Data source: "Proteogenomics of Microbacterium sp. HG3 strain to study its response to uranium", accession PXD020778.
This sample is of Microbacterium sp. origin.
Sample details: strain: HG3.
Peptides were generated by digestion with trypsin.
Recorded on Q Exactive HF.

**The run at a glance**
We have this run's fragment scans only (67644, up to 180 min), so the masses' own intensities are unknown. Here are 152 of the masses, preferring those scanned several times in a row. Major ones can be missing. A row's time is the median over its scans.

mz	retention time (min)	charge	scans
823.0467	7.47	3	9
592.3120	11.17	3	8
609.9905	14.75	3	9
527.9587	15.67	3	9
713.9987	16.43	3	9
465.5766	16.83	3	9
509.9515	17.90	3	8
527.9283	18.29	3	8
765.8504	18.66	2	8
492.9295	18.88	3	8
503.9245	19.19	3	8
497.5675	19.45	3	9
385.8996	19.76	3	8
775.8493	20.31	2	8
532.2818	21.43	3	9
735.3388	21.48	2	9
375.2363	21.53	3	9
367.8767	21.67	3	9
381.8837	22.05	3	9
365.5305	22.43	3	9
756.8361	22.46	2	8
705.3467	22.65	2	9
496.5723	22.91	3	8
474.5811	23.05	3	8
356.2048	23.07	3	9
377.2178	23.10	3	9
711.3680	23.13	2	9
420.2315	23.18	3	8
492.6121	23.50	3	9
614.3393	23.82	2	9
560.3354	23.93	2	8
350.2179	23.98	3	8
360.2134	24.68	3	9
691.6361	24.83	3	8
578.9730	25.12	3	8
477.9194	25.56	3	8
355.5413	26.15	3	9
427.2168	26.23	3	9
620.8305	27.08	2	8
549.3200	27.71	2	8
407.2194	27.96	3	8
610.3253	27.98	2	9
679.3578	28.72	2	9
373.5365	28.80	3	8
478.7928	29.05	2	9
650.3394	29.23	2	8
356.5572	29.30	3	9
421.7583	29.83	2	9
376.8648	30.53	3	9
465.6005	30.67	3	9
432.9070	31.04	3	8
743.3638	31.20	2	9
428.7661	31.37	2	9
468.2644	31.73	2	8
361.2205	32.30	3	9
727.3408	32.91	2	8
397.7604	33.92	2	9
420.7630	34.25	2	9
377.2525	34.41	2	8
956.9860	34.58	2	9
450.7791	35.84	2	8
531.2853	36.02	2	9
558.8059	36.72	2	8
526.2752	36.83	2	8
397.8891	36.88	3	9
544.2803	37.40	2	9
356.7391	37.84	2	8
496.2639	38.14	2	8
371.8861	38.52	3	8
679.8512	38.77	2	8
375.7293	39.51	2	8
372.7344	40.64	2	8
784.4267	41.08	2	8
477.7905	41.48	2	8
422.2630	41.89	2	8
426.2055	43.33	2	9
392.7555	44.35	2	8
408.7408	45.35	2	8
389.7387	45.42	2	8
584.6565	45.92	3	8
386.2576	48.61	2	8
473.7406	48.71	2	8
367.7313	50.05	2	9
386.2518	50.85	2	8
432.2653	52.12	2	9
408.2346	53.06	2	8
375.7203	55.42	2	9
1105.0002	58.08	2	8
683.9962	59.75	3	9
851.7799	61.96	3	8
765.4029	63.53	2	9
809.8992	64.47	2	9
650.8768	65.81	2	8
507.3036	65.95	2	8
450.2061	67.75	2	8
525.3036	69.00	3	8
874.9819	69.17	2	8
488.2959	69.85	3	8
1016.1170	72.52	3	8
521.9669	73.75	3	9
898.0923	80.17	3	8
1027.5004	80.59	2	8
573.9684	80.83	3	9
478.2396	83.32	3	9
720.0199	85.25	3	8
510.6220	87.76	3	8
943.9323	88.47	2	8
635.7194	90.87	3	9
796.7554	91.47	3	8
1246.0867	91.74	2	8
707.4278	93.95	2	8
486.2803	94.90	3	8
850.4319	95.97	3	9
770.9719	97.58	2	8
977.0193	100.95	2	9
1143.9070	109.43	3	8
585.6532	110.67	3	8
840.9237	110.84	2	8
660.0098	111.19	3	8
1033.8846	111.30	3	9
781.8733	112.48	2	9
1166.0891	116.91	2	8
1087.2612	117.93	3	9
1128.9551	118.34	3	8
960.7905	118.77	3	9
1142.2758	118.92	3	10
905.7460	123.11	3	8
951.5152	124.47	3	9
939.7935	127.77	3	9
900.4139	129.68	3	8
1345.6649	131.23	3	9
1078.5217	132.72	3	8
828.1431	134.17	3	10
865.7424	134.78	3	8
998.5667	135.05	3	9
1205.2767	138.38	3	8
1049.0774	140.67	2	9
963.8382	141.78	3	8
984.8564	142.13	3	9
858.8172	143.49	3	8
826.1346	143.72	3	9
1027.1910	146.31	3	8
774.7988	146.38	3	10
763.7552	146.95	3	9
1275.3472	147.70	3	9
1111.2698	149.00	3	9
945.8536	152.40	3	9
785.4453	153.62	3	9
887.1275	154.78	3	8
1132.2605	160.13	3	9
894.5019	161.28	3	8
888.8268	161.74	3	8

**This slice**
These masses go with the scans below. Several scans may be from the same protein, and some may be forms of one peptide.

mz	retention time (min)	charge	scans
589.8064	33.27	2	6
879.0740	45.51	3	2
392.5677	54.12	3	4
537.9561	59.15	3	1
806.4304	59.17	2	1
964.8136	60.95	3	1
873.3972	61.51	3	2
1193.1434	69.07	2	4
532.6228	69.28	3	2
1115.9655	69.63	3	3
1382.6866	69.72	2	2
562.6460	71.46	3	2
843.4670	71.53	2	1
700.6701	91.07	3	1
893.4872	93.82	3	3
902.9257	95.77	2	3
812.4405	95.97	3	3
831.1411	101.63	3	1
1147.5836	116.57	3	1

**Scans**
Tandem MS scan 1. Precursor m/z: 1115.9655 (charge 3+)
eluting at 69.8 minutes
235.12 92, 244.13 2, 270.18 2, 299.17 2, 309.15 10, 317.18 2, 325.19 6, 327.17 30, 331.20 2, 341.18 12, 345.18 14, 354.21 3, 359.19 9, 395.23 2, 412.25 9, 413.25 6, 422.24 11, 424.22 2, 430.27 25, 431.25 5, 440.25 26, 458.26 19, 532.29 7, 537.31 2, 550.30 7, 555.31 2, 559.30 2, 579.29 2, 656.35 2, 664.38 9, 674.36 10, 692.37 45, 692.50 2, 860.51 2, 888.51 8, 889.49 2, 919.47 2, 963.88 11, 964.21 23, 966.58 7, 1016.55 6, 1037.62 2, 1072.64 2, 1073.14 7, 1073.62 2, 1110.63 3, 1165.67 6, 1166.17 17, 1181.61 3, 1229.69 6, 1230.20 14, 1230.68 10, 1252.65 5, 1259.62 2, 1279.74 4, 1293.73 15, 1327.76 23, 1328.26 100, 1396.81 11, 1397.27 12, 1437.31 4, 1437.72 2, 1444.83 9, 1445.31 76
Assignments: y9(2+) at 413.25, y15 at 1293.73, y24(2+) at 1072.64, y26(2+) +GE at 1165.67, y27(2+) +Q at 1229.69, y29(2+) +PV at 1327.76, y31(2+) +PH at 1444.83, b3 +VGS at 244.13, b4 +T at 345.18, b5 +I at 458.26, b6 +P at 555.31, b7 +H at 692.37, b9 +PV at 888.51, b10 +Q at 1016.55, y3-NH3 at 354.21, b4-H2O at 327.17, b5-H2O at 440.25, b6-H2O at 537.31, b7-H2O at 674.36, a4 at 317.18, a5 at 430.27, a7 at 664.38, int(GVI) at 270.18, int(AAGV) at 299.17, int(PVQ) at 325.19, int(GSTI) at 359.19, int(PHPVQ) at 559.30, y27(2+) M+1 at 1230.20
First choice: VGSTIPHPVQGEAAAGVVLLRPAAAGTGVIAGGPVR, very likely
Protein: Small ribosomal subunit protein uS5 (rpsE, A0A4Y4B1K9, Microbacterium maritypicum)

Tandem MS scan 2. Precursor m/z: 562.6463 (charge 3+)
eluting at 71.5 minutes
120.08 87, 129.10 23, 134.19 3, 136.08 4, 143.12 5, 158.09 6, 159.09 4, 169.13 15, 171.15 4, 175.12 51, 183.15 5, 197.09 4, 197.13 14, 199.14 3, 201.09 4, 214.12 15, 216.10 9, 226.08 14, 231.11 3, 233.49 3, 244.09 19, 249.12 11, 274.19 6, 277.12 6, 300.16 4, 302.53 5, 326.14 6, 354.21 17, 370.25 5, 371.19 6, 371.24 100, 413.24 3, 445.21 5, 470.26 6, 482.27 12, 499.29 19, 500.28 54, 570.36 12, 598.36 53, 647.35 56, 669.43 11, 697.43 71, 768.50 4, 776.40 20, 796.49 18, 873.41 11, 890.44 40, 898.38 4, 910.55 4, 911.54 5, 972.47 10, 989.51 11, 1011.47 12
Assignments: y1 +R at 175.12, y2 +V at 274.19, y3 +P at 371.24, y4 +E at 500.28, y5 +F at 647.35, y6 +E at 776.40, y7 +N at 890.44, y8 +V at 989.51, b4 at 370.25, b5 +E at 499.29, b6 +V at 598.36, b7 +V at 697.43, b8 +V at 796.49, b9 +N at 910.55, y1-NH3 at 158.09, y3-NH3 at 354.21, y4-H2O at 482.27, y7-NH3 at 873.41, y8-NH3 at 972.47, a6 at 570.36, a7 at 669.43, a8 at 768.50, int(PV-CO) at 169.13, int(VV-CO) at 171.15, int(PV) at 197.13, int(VV) at 199.14, int(AE) at 201.09, int(VN) at 214.12, int(NE-CO) at 216.10, int(NE-H2O) at 226.08, int(NE) at 244.09, int(EF-CO) at 249.12, int(EF) at 277.12, int(AEV) at 300.16, immonium F at 120.08
First choice: KGLAEVVVNEFEPVR, near certain
Protein: Tryptophan--tRNA ligase (trpS, A0AAJ5VDB3, Microbacterium maritypicum)

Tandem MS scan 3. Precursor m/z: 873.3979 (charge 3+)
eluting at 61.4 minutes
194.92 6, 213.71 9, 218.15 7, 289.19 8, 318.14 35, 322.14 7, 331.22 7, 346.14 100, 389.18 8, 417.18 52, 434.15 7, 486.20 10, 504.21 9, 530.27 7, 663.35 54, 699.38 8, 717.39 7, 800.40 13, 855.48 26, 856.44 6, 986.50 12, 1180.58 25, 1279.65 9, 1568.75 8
Assignments: y2 +AK at 218.15, y3 +A at 289.19, y6 +PNY at 663.35, y7 +H at 800.40, y9 +SV at 986.50, y11 +GH at 1180.58, y12 +V at 1279.65, y15 +SSD at 1568.75, b3 +(pyro)-QAY at 346.14, b4 +A at 417.18, b5 +S at 504.21, b5-H2O at 486.20, a3 at 318.14, a4 at 389.18, int(YAS) at 322.14, int(SWC(cam)) at 434.15
First choice: (pyro)-QAYASSWC(cam)LSSDVGHSVHPNYAAK, very likely
Protein: M18 family aminopeptidase (NMQ05_15200, A0ACD4B407, Microbacterium maritypicum)

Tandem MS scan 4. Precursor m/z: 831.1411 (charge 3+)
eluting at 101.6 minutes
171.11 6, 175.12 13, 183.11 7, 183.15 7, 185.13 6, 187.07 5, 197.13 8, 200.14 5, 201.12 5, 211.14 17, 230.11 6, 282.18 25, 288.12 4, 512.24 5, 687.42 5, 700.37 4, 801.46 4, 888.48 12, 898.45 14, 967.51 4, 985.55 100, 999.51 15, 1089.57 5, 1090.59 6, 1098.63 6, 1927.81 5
Assignments: y1 +R at 175.12, y8 at 801.46, y10 +PS at 985.55, y11 +L at 1098.63, b2 +AV at 171.11, b11 at 999.51, int(PL-CO) at 183.15, int(AI) at 185.13, int(VP) at 197.13, int(PL) at 211.14, int(PLA) at 282.18, int(SEA) at 288.12
First choice: AVSEAIANSGVPLAILPSGTGNLLAR, very likely
Protein: Sphingosine kinase (F6W70_12550, A0AAD3ZY96, Microbacterium maritypicum)

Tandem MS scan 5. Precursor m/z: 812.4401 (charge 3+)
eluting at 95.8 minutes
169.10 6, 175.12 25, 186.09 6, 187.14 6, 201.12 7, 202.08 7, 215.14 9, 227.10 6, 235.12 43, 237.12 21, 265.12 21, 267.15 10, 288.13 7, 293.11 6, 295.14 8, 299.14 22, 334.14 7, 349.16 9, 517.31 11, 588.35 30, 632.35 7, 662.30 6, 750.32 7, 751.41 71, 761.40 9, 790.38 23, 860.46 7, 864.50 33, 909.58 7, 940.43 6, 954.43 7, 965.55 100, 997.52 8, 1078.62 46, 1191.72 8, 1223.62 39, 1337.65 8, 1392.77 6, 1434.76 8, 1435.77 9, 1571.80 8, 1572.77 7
Assignments: y1 +R at 175.12, y5 at 517.31, y6 +A at 588.35, y7 +Y at 751.41, y8 +I at 864.50, y9 +T at 965.55, y10 +L at 1078.62, y11 +L at 1191.72, y13 +SN at 1392.77, b5 at 662.30, b6 +K at 790.38, b14 at 1571.80, int(LT-CO) at 187.14, int(SN) at 202.08, int(LT) at 215.14
First choice: FDRENKPGVSNLLTIYAALTGR, near certain
Protein: Tryptophan--tRNA ligase (trpS, A0AAJ5VDB3, Microbacterium maritypicum)

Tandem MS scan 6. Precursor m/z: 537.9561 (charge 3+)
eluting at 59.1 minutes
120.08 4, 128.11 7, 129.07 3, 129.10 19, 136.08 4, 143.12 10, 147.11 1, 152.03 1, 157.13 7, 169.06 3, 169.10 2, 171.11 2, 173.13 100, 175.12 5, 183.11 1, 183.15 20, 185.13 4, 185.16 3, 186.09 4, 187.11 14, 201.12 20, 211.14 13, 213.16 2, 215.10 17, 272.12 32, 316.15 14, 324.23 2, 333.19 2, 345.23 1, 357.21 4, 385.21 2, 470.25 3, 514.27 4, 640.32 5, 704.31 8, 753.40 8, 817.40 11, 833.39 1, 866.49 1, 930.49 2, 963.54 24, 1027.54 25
Assignments: y1 +R at 175.12, y3 +SA at 333.19, y4 +H at 470.25, y6 +SM(ox) at 704.31, y7 +L at 817.40, y8 +I at 930.49, y9 +P at 1027.54, y9(2+) at 514.27, b2 +TV at 201.12, b3 +D at 316.15, y6-CH4SO at 640.32, y7-CH4SO at 753.40, y8-CH4SO at 866.49, y9-CH4SO at 963.54, b2-H2O at 183.11, a2 at 173.13, int(GI-CO) at 143.12, int(GI) at 171.11, int(IP-CO) at 183.15, int(VD-CO) at 187.11, int(IP) at 211.14, int(VD) at 215.10, int(DVG) at 272.12, int(IPI) at 324.23, int(DVGI) at 385.21
First choice: TVDVGIPILSM(ox)HSAR, near certain
Protein: M18 family aminopeptidase (NMQ05_15200, A0ACD4B407, Microbacterium maritypicum)

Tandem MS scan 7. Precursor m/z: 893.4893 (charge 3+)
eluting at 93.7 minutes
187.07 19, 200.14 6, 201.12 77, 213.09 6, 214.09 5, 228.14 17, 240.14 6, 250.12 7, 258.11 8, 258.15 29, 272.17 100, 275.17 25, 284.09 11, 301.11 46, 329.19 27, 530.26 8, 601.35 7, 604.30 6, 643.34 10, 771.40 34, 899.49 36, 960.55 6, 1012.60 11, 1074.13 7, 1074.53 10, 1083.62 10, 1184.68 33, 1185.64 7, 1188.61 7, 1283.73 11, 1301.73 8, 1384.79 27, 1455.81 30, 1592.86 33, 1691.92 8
Assignments: y2 +PR at 272.17, y4 +EE at 530.26, y5 +L at 643.34, y6 +Q at 771.40, y7 +K at 899.49, y9 +AL at 1083.62, y10 +T at 1184.68, y11 +V at 1283.73, y12 +T at 1384.79, y13 +A at 1455.81, y14 +H at 1592.86, y15 +V at 1691.92, b2 +SL at 201.12, b3 +G at 258.15, b3-H2O at 240.14, int(IN-CO) at 200.14, int(IN) at 228.14
First choice: SLGSSNTINIVHATVTALKQLEEPR, near certain
Protein: Small ribosomal subunit protein uS5 (rpsE, A0A4Y4B1K9, Microbacterium maritypicum)

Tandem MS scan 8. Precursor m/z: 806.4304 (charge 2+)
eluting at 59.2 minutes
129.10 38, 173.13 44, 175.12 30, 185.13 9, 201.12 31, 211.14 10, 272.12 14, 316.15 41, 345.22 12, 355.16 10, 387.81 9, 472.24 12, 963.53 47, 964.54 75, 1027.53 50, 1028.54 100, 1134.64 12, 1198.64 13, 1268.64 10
The same neutral mass as scan 6, in a different charge state and at about the same time. The peaks in common include scan 6's b2, b3, y1 and y9.
Assignments: y1 +R at 175.12, y9 at 1027.53, b2 +TV at 201.12, b3 +D at 316.15, b5 +VG at 472.24, y9-CH4SO at 963.53, a2 at 173.13, int(DVG) at 272.12
First choice: TVDVGIPILSM(ox)HSAR, very likely
Protein: M18 family aminopeptidase (NMQ05_15200, A0ACD4B407, Microbacterium maritypicum)

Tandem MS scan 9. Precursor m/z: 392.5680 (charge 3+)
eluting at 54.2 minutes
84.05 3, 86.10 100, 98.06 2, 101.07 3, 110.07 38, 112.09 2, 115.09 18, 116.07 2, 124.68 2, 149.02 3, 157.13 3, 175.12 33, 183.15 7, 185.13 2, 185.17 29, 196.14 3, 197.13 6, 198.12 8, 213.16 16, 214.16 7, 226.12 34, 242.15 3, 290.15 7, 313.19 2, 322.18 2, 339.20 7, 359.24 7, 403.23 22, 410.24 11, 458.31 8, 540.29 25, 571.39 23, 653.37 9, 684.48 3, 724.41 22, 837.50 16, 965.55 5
Assignments: y1 +R at 175.12, y2 +D at 290.15, y3 +L at 403.23, y4 +H at 540.29, y5 +I at 653.37, y6 +A at 724.41, y7 +L at 837.50, y8 +Q at 965.55, b3 +LPQ at 339.20, a2 at 183.15, int(LA-CO) at 157.13, int(LA) at 185.13, int(PQ-CO) at 198.12, int(QL-CO) at 214.16, int(PQ) at 226.12, int(QL) at 242.15, int(QLA) at 313.19, int(PQLA) at 410.24, immonium Q-NH3 at 84.05, immonium L/I at 86.10, immonium Q at 101.07, immonium H at 110.07, immonium R-NH3 at 112.09
First choice: LPQLAIHLDR, near certain
Protein: M18 family aminopeptidase (NMQ05_15200, A0ACD4B407, Microbacterium maritypicum)

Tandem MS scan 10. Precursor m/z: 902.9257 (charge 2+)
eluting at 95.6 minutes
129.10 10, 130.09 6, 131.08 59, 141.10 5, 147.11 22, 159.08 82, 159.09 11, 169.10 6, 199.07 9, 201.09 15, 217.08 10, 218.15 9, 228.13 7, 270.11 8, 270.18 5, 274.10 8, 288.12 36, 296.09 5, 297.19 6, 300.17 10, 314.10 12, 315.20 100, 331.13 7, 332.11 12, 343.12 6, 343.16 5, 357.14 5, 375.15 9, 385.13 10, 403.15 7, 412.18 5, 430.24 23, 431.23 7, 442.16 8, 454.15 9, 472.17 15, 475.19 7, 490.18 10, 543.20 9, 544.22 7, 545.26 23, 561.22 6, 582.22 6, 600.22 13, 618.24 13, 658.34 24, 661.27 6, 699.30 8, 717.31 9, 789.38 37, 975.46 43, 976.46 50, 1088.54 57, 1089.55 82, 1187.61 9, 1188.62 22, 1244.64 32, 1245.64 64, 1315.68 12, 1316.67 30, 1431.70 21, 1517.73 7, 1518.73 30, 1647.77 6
Assignments: y1 +K at 147.11, y2 +A at 218.15, y3 +P at 315.20, y5 +DD at 545.26, y6 +L at 658.34, y7 +M at 789.38, y8 +W at 975.46, y9 +L at 1088.54, y10 +V at 1187.61, y11 +G at 1244.64, y12 +A at 1315.68, y14 +SD at 1517.73, b2 +SA at 159.08, b3 +E at 288.12, b4 +S at 375.15, b5 +D at 490.18, b6 +A at 561.22, b7 +G at 618.24, b8 +V at 717.31, y1-H2O at 129.10, y1-NH3 at 130.09, y3-H2O at 297.19, b3-H2O at 270.11, b4-H2O at 357.14, b5-H2O at 472.17, b6-H2O at 543.20, b7-H2O at 600.22, b8-H2O at 699.30, a2 at 131.08, int(PA-CO) at 141.10, int(PA) at 169.10, int(ES-H2O) at 199.07, int(AE) at 201.09, int(ES) at 217.08, int(AGV) at 228.13, int(GVL) at 270.18, int(SDA) at 274.10, int(LW) at 300.17, int(ESD-H2O) at 314.10, int(SDAG) at 331.13, int(ESD) at 332.11, int(DAGV) at 343.16, int(AESD) at 403.15, int(MLDD) at 475.19, immonium W at 159.09, y8 M+1 at 976.46
First choice: SAESDAGVLWMLDDPAK, near certain
Protein: Tryptophan--tRNA ligase (trpS, A0AAJ5VDB3, Microbacterium maritypicum)

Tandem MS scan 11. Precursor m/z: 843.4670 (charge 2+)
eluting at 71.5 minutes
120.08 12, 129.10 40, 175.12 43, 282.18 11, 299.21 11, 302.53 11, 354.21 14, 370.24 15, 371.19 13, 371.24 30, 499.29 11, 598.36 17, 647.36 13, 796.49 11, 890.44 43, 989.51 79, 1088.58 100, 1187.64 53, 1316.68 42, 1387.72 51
Same neutral mass as scan 2, in a different charge state and at about the same time. Recurring here: that scan's b5, b6, b8, y1, y3, y5, y7 and y8.
Assignments: y1 +R at 175.12, y3 +PV at 371.24, y5 +FE at 647.36, y7 +NE at 890.44, y8 +V at 989.51, y9 +V at 1088.58, y10 +V at 1187.64, y11 +E at 1316.68, y12 +A at 1387.72, b3 +KGL at 299.21, b4 +A at 370.24, b5 +E at 499.29, b6 +V at 598.36, b8 +VV at 796.49, y3-NH3 at 354.21, b3-NH3 at 282.18, int(GLAE) at 371.19, immonium F at 120.08
First choice: KGLAEVVVNEFEPVR, near certain
Protein: Tryptophan--tRNA ligase (trpS, A0AAJ5VDB3, Microbacterium maritypicum)

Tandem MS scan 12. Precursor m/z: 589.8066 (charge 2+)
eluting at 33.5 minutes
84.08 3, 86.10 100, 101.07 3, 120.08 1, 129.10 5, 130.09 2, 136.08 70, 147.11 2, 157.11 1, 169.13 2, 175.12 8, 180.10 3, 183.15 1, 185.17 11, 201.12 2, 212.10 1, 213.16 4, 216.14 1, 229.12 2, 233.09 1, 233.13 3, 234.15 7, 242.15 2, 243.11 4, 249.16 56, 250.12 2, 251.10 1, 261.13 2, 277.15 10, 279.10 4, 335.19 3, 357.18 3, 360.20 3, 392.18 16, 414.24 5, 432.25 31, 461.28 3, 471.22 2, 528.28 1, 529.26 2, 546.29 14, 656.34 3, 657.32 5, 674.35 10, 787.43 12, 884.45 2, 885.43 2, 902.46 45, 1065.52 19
Assignments: y1 +K at 147.11, y2 +S at 234.15, y3 +T at 335.19, y4 +P at 432.25, y5 +N at 546.29, y6 +Q at 674.35, y7 +L at 787.43, y8 +D at 902.46, y9 +Y at 1065.52, b2 +IY at 277.15, b3 +D at 392.18, y1-H2O at 129.10, y1-NH3 at 130.09, y2-H2O at 216.14, y4-H2O at 414.24, y5-H2O at 528.28, y5-NH3 at 529.26, y6-H2O at 656.34, y6-NH3 at 657.32, y8-H2O at 884.45, y8-NH3 at 885.43, a2 at 249.16, int(NP) at 212.10, int(LQ) at 242.15, int(QN) at 243.11, int(YD-CO) at 251.10, int(YD) at 279.10, int(DLQ) at 357.18, int(DLQN) at 471.22, immonium K-NH3 at 84.08, immonium L/I at 86.10, immonium Q at 101.07, immonium Y at 136.08
First choice: IYDLQNPTSK, near certain
Protein: Tryptophan--tRNA ligase (trpS, A0AAJ5VDB3, Microbacterium maritypicum)

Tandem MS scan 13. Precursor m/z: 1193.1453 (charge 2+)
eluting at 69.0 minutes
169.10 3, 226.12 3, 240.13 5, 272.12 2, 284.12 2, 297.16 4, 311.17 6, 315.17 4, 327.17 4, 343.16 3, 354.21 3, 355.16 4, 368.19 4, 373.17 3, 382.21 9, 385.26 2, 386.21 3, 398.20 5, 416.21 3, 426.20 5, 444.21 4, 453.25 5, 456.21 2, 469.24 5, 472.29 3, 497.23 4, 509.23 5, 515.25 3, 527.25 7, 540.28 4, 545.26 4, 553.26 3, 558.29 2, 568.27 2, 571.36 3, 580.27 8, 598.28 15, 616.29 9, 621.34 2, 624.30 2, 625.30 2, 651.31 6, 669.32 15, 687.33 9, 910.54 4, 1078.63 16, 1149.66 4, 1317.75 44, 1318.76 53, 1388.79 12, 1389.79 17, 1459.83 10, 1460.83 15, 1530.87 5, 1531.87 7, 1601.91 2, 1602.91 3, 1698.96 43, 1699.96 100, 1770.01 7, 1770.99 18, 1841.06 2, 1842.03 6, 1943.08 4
Assignments: y3 +PLR at 385.26, y4 +S at 472.29, y5 +V at 571.36, y8 +PLE at 910.54, y10 +PA at 1078.63, y11 +A at 1149.66, y13 +PA at 1317.75, y14 +A at 1388.79, y15 +A at 1459.83, y16 +A at 1530.87, y17 +A at 1601.91, y18 +P at 1698.96, b3 +AAE at 272.12, b4 +T at 373.17, b5 +A at 444.21, b6 +T at 545.26, b7 +A at 616.29, b8 +A at 687.33, b4-H2O at 355.16, b5-H2O at 426.20, b6-H2O at 527.25, b7-H2O at 598.28, b8-H2O at 669.32, a5 at 416.21, int(AP) at 169.10, int(AAP) at 240.13, int(AAPA) at 311.17, int(ATAA) at 315.17, int(PAAAA) at 382.21, y13 M+1 at 1318.76, y14 M+1 at 1389.79, y15 M+1 at 1460.83, y16 M+1 at 1531.87, y17 M+1 at 1602.91
First choice: AAETATAAPAAAAPAAPAPLEVSPLR, near certain

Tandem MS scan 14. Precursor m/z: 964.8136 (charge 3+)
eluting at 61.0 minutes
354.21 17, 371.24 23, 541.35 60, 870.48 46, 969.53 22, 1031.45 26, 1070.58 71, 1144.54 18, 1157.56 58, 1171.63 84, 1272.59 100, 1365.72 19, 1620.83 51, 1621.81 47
Assignments: y3 +PVR at 371.24, y5 +VA at 541.35, y8 +VDD at 870.48, y9 +V at 969.53, y10 +T at 1070.58, y11 +T at 1171.63, y13 +GH at 1365.72, y16 +PGT at 1620.83, b9 at 1031.45, b10 +L at 1144.54, b11 +Q at 1272.59, y3-NH3 at 354.21
First choice: DPAERDFAELQPGTGHTTVVDDVAPVR, very likely

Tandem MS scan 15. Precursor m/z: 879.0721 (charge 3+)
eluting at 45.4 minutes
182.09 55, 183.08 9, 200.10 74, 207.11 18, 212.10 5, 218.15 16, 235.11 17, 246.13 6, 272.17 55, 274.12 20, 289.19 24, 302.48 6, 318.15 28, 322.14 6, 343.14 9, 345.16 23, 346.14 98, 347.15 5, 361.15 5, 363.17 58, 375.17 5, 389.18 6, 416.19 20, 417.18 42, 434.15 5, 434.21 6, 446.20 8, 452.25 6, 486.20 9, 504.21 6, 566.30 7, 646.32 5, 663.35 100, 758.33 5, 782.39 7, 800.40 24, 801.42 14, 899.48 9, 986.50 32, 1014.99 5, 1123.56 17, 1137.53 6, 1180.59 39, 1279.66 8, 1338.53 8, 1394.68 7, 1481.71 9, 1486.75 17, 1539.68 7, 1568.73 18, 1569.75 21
Compared with scan 3, the neutral mass is about 17.02 Da heavier. Shared peaks include scan 3's y2, y3, y6, y7, y9, y11, y12 and y15. Moved by the same mass: that scan's b3 to 363.17, b4 to 434.21.
Assignments: y2 +AK at 218.15, y3 +A at 289.19, y4 +Y at 452.25, y5 +N at 566.30, y6 +P at 663.35, y7 +H at 800.40, y8 +V at 899.48, y9 +S at 986.50, y10 +H at 1123.56, y11 +G at 1180.59, y12 +V at 1279.66, y13 +D at 1394.68, y14 +S at 1481.71, y15 +S at 1568.73, b2 +QA at 200.10, b3 +Y at 363.17, b4 +A at 434.21, y6-NH3 at 646.32, b2-H2O at 182.09, b2-NH3 at 183.08, b3-H2O at 345.16, b3-NH3 at 346.14, b4-H2O at 416.19, b4-NH3 at 417.18, b5-NH3 at 504.21, b12-H2O at 1338.53, int(AY-CO) at 207.11, int(PN) at 212.10, int(AY) at 235.11, int(SW) at 274.12, int(YAS) at 322.14, int(SSW-H2O) at 343.14, int(SSW) at 361.15, int(PNY) at 375.17, int(SWC(cam)) at 434.15, int(PNYA) at 446.20
First choice: QAYASSWC(cam)LSSDVGHSVHPNYAAK, near certain
Protein: M18 family aminopeptidase (NMQ05_15200, A0ACD4B407, Microbacterium maritypicum)

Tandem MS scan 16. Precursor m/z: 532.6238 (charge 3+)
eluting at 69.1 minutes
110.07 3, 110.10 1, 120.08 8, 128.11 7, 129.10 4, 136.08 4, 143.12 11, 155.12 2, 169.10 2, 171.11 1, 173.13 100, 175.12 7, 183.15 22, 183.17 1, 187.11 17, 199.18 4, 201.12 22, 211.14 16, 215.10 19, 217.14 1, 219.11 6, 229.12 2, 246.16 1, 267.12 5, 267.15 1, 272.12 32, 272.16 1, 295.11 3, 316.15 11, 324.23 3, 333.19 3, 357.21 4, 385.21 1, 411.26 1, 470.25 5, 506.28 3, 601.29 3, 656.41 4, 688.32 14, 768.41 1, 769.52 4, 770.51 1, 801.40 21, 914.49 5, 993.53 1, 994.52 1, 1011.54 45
Relative to scan 8, this peptide measures about 16.00 Da lighter. Recurring here: that scan's b2, b3 and y1. Shifted by that mass: that scan's y9 to 1011.54.
Assignments: y1 +R at 175.12, y2 +A at 246.16, y3 +S at 333.19, y4 +H at 470.25, y5 +M at 601.29, y6 +S at 688.32, y7 +L at 801.40, y8 +I at 914.49, y9 +P at 1011.54, y9(2+) at 506.28, b2 +TV at 201.12, b3 +D at 316.15, y9-H2O at 993.53, y9-NH3 at 994.52, a2 at 173.13, int(GI-CO) at 143.12, int(GI) at 171.11, int(IP-CO) at 183.15, int(VD-CO) at 187.11, int(IP) at 211.14, int(VD) at 215.10, int(DVG) at 272.12, int(IPI) at 324.23, int(DVGI) at 385.21, int(PILS) at 411.26, immonium H at 110.07
First choice: TVDVGIPILSMHSAR, near certain
Protein: M18 family aminopeptidase (NMQ05_15200, A0ACD4B407, Microbacterium maritypicum)

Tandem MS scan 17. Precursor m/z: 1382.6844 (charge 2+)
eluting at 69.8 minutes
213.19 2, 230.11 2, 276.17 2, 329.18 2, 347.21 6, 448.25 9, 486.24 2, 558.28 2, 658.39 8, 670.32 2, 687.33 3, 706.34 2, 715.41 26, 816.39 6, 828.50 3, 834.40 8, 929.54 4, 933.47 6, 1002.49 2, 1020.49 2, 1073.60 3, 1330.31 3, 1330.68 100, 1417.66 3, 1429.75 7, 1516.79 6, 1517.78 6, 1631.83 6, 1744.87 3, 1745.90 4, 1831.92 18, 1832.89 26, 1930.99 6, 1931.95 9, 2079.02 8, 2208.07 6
Assignments: y2 +TR at 276.17, y3 +A at 347.21, y4 +T at 448.25, y6 +PI at 658.39, y7 +G at 715.41, y8 +I at 828.50, y9 +T at 929.54, y11 +GS at 1073.60, y13 +PC(cam) at 1330.68, y14 +V at 1429.75, y15 +S at 1516.79, y17 +NN at 1744.87, y18 +S at 1831.92, y19 +V at 1930.99, b4 at 329.18, b6 +TQ at 558.28, b7 +E at 687.33, b8 +F at 834.40, b9 +V at 933.47, b10 +S at 1020.49, b8-H2O at 816.39, b10-H2O at 1002.49, b14-NH3 at 1417.66, int(TQ) at 230.11, y15 M+1 at 1517.78
First choice: AGVTTQEFVSNNSVPC(cam)GSTIGPITATR, near certain
Protein: M18 family aminopeptidase (NMQ05_15200, A0ACD4B407, Microbacterium maritypicum)

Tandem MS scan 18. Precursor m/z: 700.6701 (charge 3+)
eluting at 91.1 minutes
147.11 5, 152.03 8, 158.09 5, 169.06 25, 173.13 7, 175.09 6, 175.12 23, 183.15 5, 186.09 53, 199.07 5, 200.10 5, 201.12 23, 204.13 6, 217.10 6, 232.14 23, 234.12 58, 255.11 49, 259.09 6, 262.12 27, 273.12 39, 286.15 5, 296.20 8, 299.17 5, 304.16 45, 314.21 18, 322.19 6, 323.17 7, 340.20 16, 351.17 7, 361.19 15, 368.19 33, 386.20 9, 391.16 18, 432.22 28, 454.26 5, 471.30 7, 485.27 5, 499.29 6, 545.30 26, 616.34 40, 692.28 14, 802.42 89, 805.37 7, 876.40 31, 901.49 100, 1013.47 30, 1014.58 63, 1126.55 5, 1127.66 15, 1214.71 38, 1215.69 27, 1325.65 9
Assignments: y1 +R at 175.12, y2 +E at 304.16, y6 at 692.28, y7 +L at 805.37, y8 +A at 876.40, y9 +H at 1013.47, y10 +L at 1126.55, y13 +GAA at 1325.65, b2 +NF at 262.12, b3 +E at 391.16, y1-NH3 at 158.09, y2-H2O at 286.15, a2 at 234.12, int(AAG) at 200.10, int(ALH) at 322.19
First choice: NFEELAAGAALHALSADDER, near certain

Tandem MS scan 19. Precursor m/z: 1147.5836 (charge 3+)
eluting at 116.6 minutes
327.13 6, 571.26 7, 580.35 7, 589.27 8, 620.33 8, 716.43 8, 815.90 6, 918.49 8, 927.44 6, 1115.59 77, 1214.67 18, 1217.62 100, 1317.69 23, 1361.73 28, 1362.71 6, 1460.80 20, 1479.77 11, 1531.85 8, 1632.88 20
Assignments: y13 at 1531.85, y20(2+) at 1115.59, y22(2+) +GM(ox) at 1217.62, b7 at 918.49
First choice: MTRPRLYSGM(ox)QPSADSLQIGNYIGALLQWR at M+2, long shot; else M(ox)TRPRLYSGMQPSADSLQIGNYIGALLQWR at M+2, long shot; else MTRPRLYSGM(ox)QPSADSLQIGN(deam)YIGALLQWR at M+1, long shot
Protein: Tryptophan--tRNA ligase (trpS, A0AAJ5VDB3, Microbacterium maritypicum), if the peptide is right

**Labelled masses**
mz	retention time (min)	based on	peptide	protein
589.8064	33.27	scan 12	IYDLQNPTSK	trpS
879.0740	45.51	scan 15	QAYASSWC(cam)LSSDVGHSVHPNYAAK	M18 family aminopeptidase (A0ACD4B407)
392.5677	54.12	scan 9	LPQLAIHLDR	M18 family aminopeptidase (A0ACD4B407)
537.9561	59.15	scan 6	TVDVGIPILSM(ox)HSAR	M18 family aminopeptidase (A0ACD4B407)
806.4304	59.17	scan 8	TVDVGIPILSM(ox)HSAR	M18 family aminopeptidase (A0ACD4B407)
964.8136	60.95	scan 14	DPAERDFAELQPGTGHTTVVDDVAPVR	-
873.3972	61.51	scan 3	(pyro)-QAYASSWC(cam)LSSDVGHSVHPNYAAK	M18 family aminopeptidase (A0ACD4B407)
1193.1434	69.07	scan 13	AAETATAAPAAAAPAAPAPLEVSPLR	-
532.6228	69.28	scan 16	TVDVGIPILSMHSAR	M18 family aminopeptidase (A0ACD4B407)
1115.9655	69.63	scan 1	VGSTIPHPVQGEAAAGVVLLRPAAAGTGVIAGGPVR	rpsE
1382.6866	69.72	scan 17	AGVTTQEFVSNNSVPC(cam)GSTIGPITATR	M18 family aminopeptidase (A0ACD4B407)
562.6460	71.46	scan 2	KGLAEVVVNEFEPVR	trpS
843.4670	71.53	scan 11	KGLAEVVVNEFEPVR	trpS
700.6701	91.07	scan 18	NFEELAAGAALHALSADDER	-
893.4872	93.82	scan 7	SLGSSNTINIVHATVTALKQLEEPR	rpsE
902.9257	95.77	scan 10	SAESDAGVLWMLDDPAK	trpS
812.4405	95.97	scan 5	FDRENKPGVSNLLTIYAALTGR	trpS
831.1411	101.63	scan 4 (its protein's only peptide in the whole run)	AVSEAIANSGVPLAILPSGTGNLLAR	Sphingosine kinase (A0AAD3ZY96) (rests on one peptide)
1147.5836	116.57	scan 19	MTRPRLYSGM(ox)QPSADSLQIGNYIGALLQWR at M+2 (only a guess)	trpS, if the peptide is right

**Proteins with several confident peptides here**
- Scans 1 and 7: 2 peptides of Small ribosomal subunit protein uS5 (rpsE, A0A4Y4B1K9, Microbacterium maritypicum). These scans cover residues 126-161 and 176-200 of its 233 residues.
- Scans 2, 5, 10, 11 and 12: 4 peptides of Tryptophan--tRNA ligase (trpS, A0AAJ5VDB3, Microbacterium maritypicum). These scans cover residues 188-197, 201-217, 235-256 and 275-289 of its 334 residues. Scan 19 may belong here too.
- Scans 3, 6, 8, 9, 15, 16 and 17: 4 peptides of M18 family aminopeptidase (NMQ05_15200, A0ACD4B407, Microbacterium maritypicum). These scans cover residues 150-159, 298-321, 361-387 and 392-406 of its 427 residues.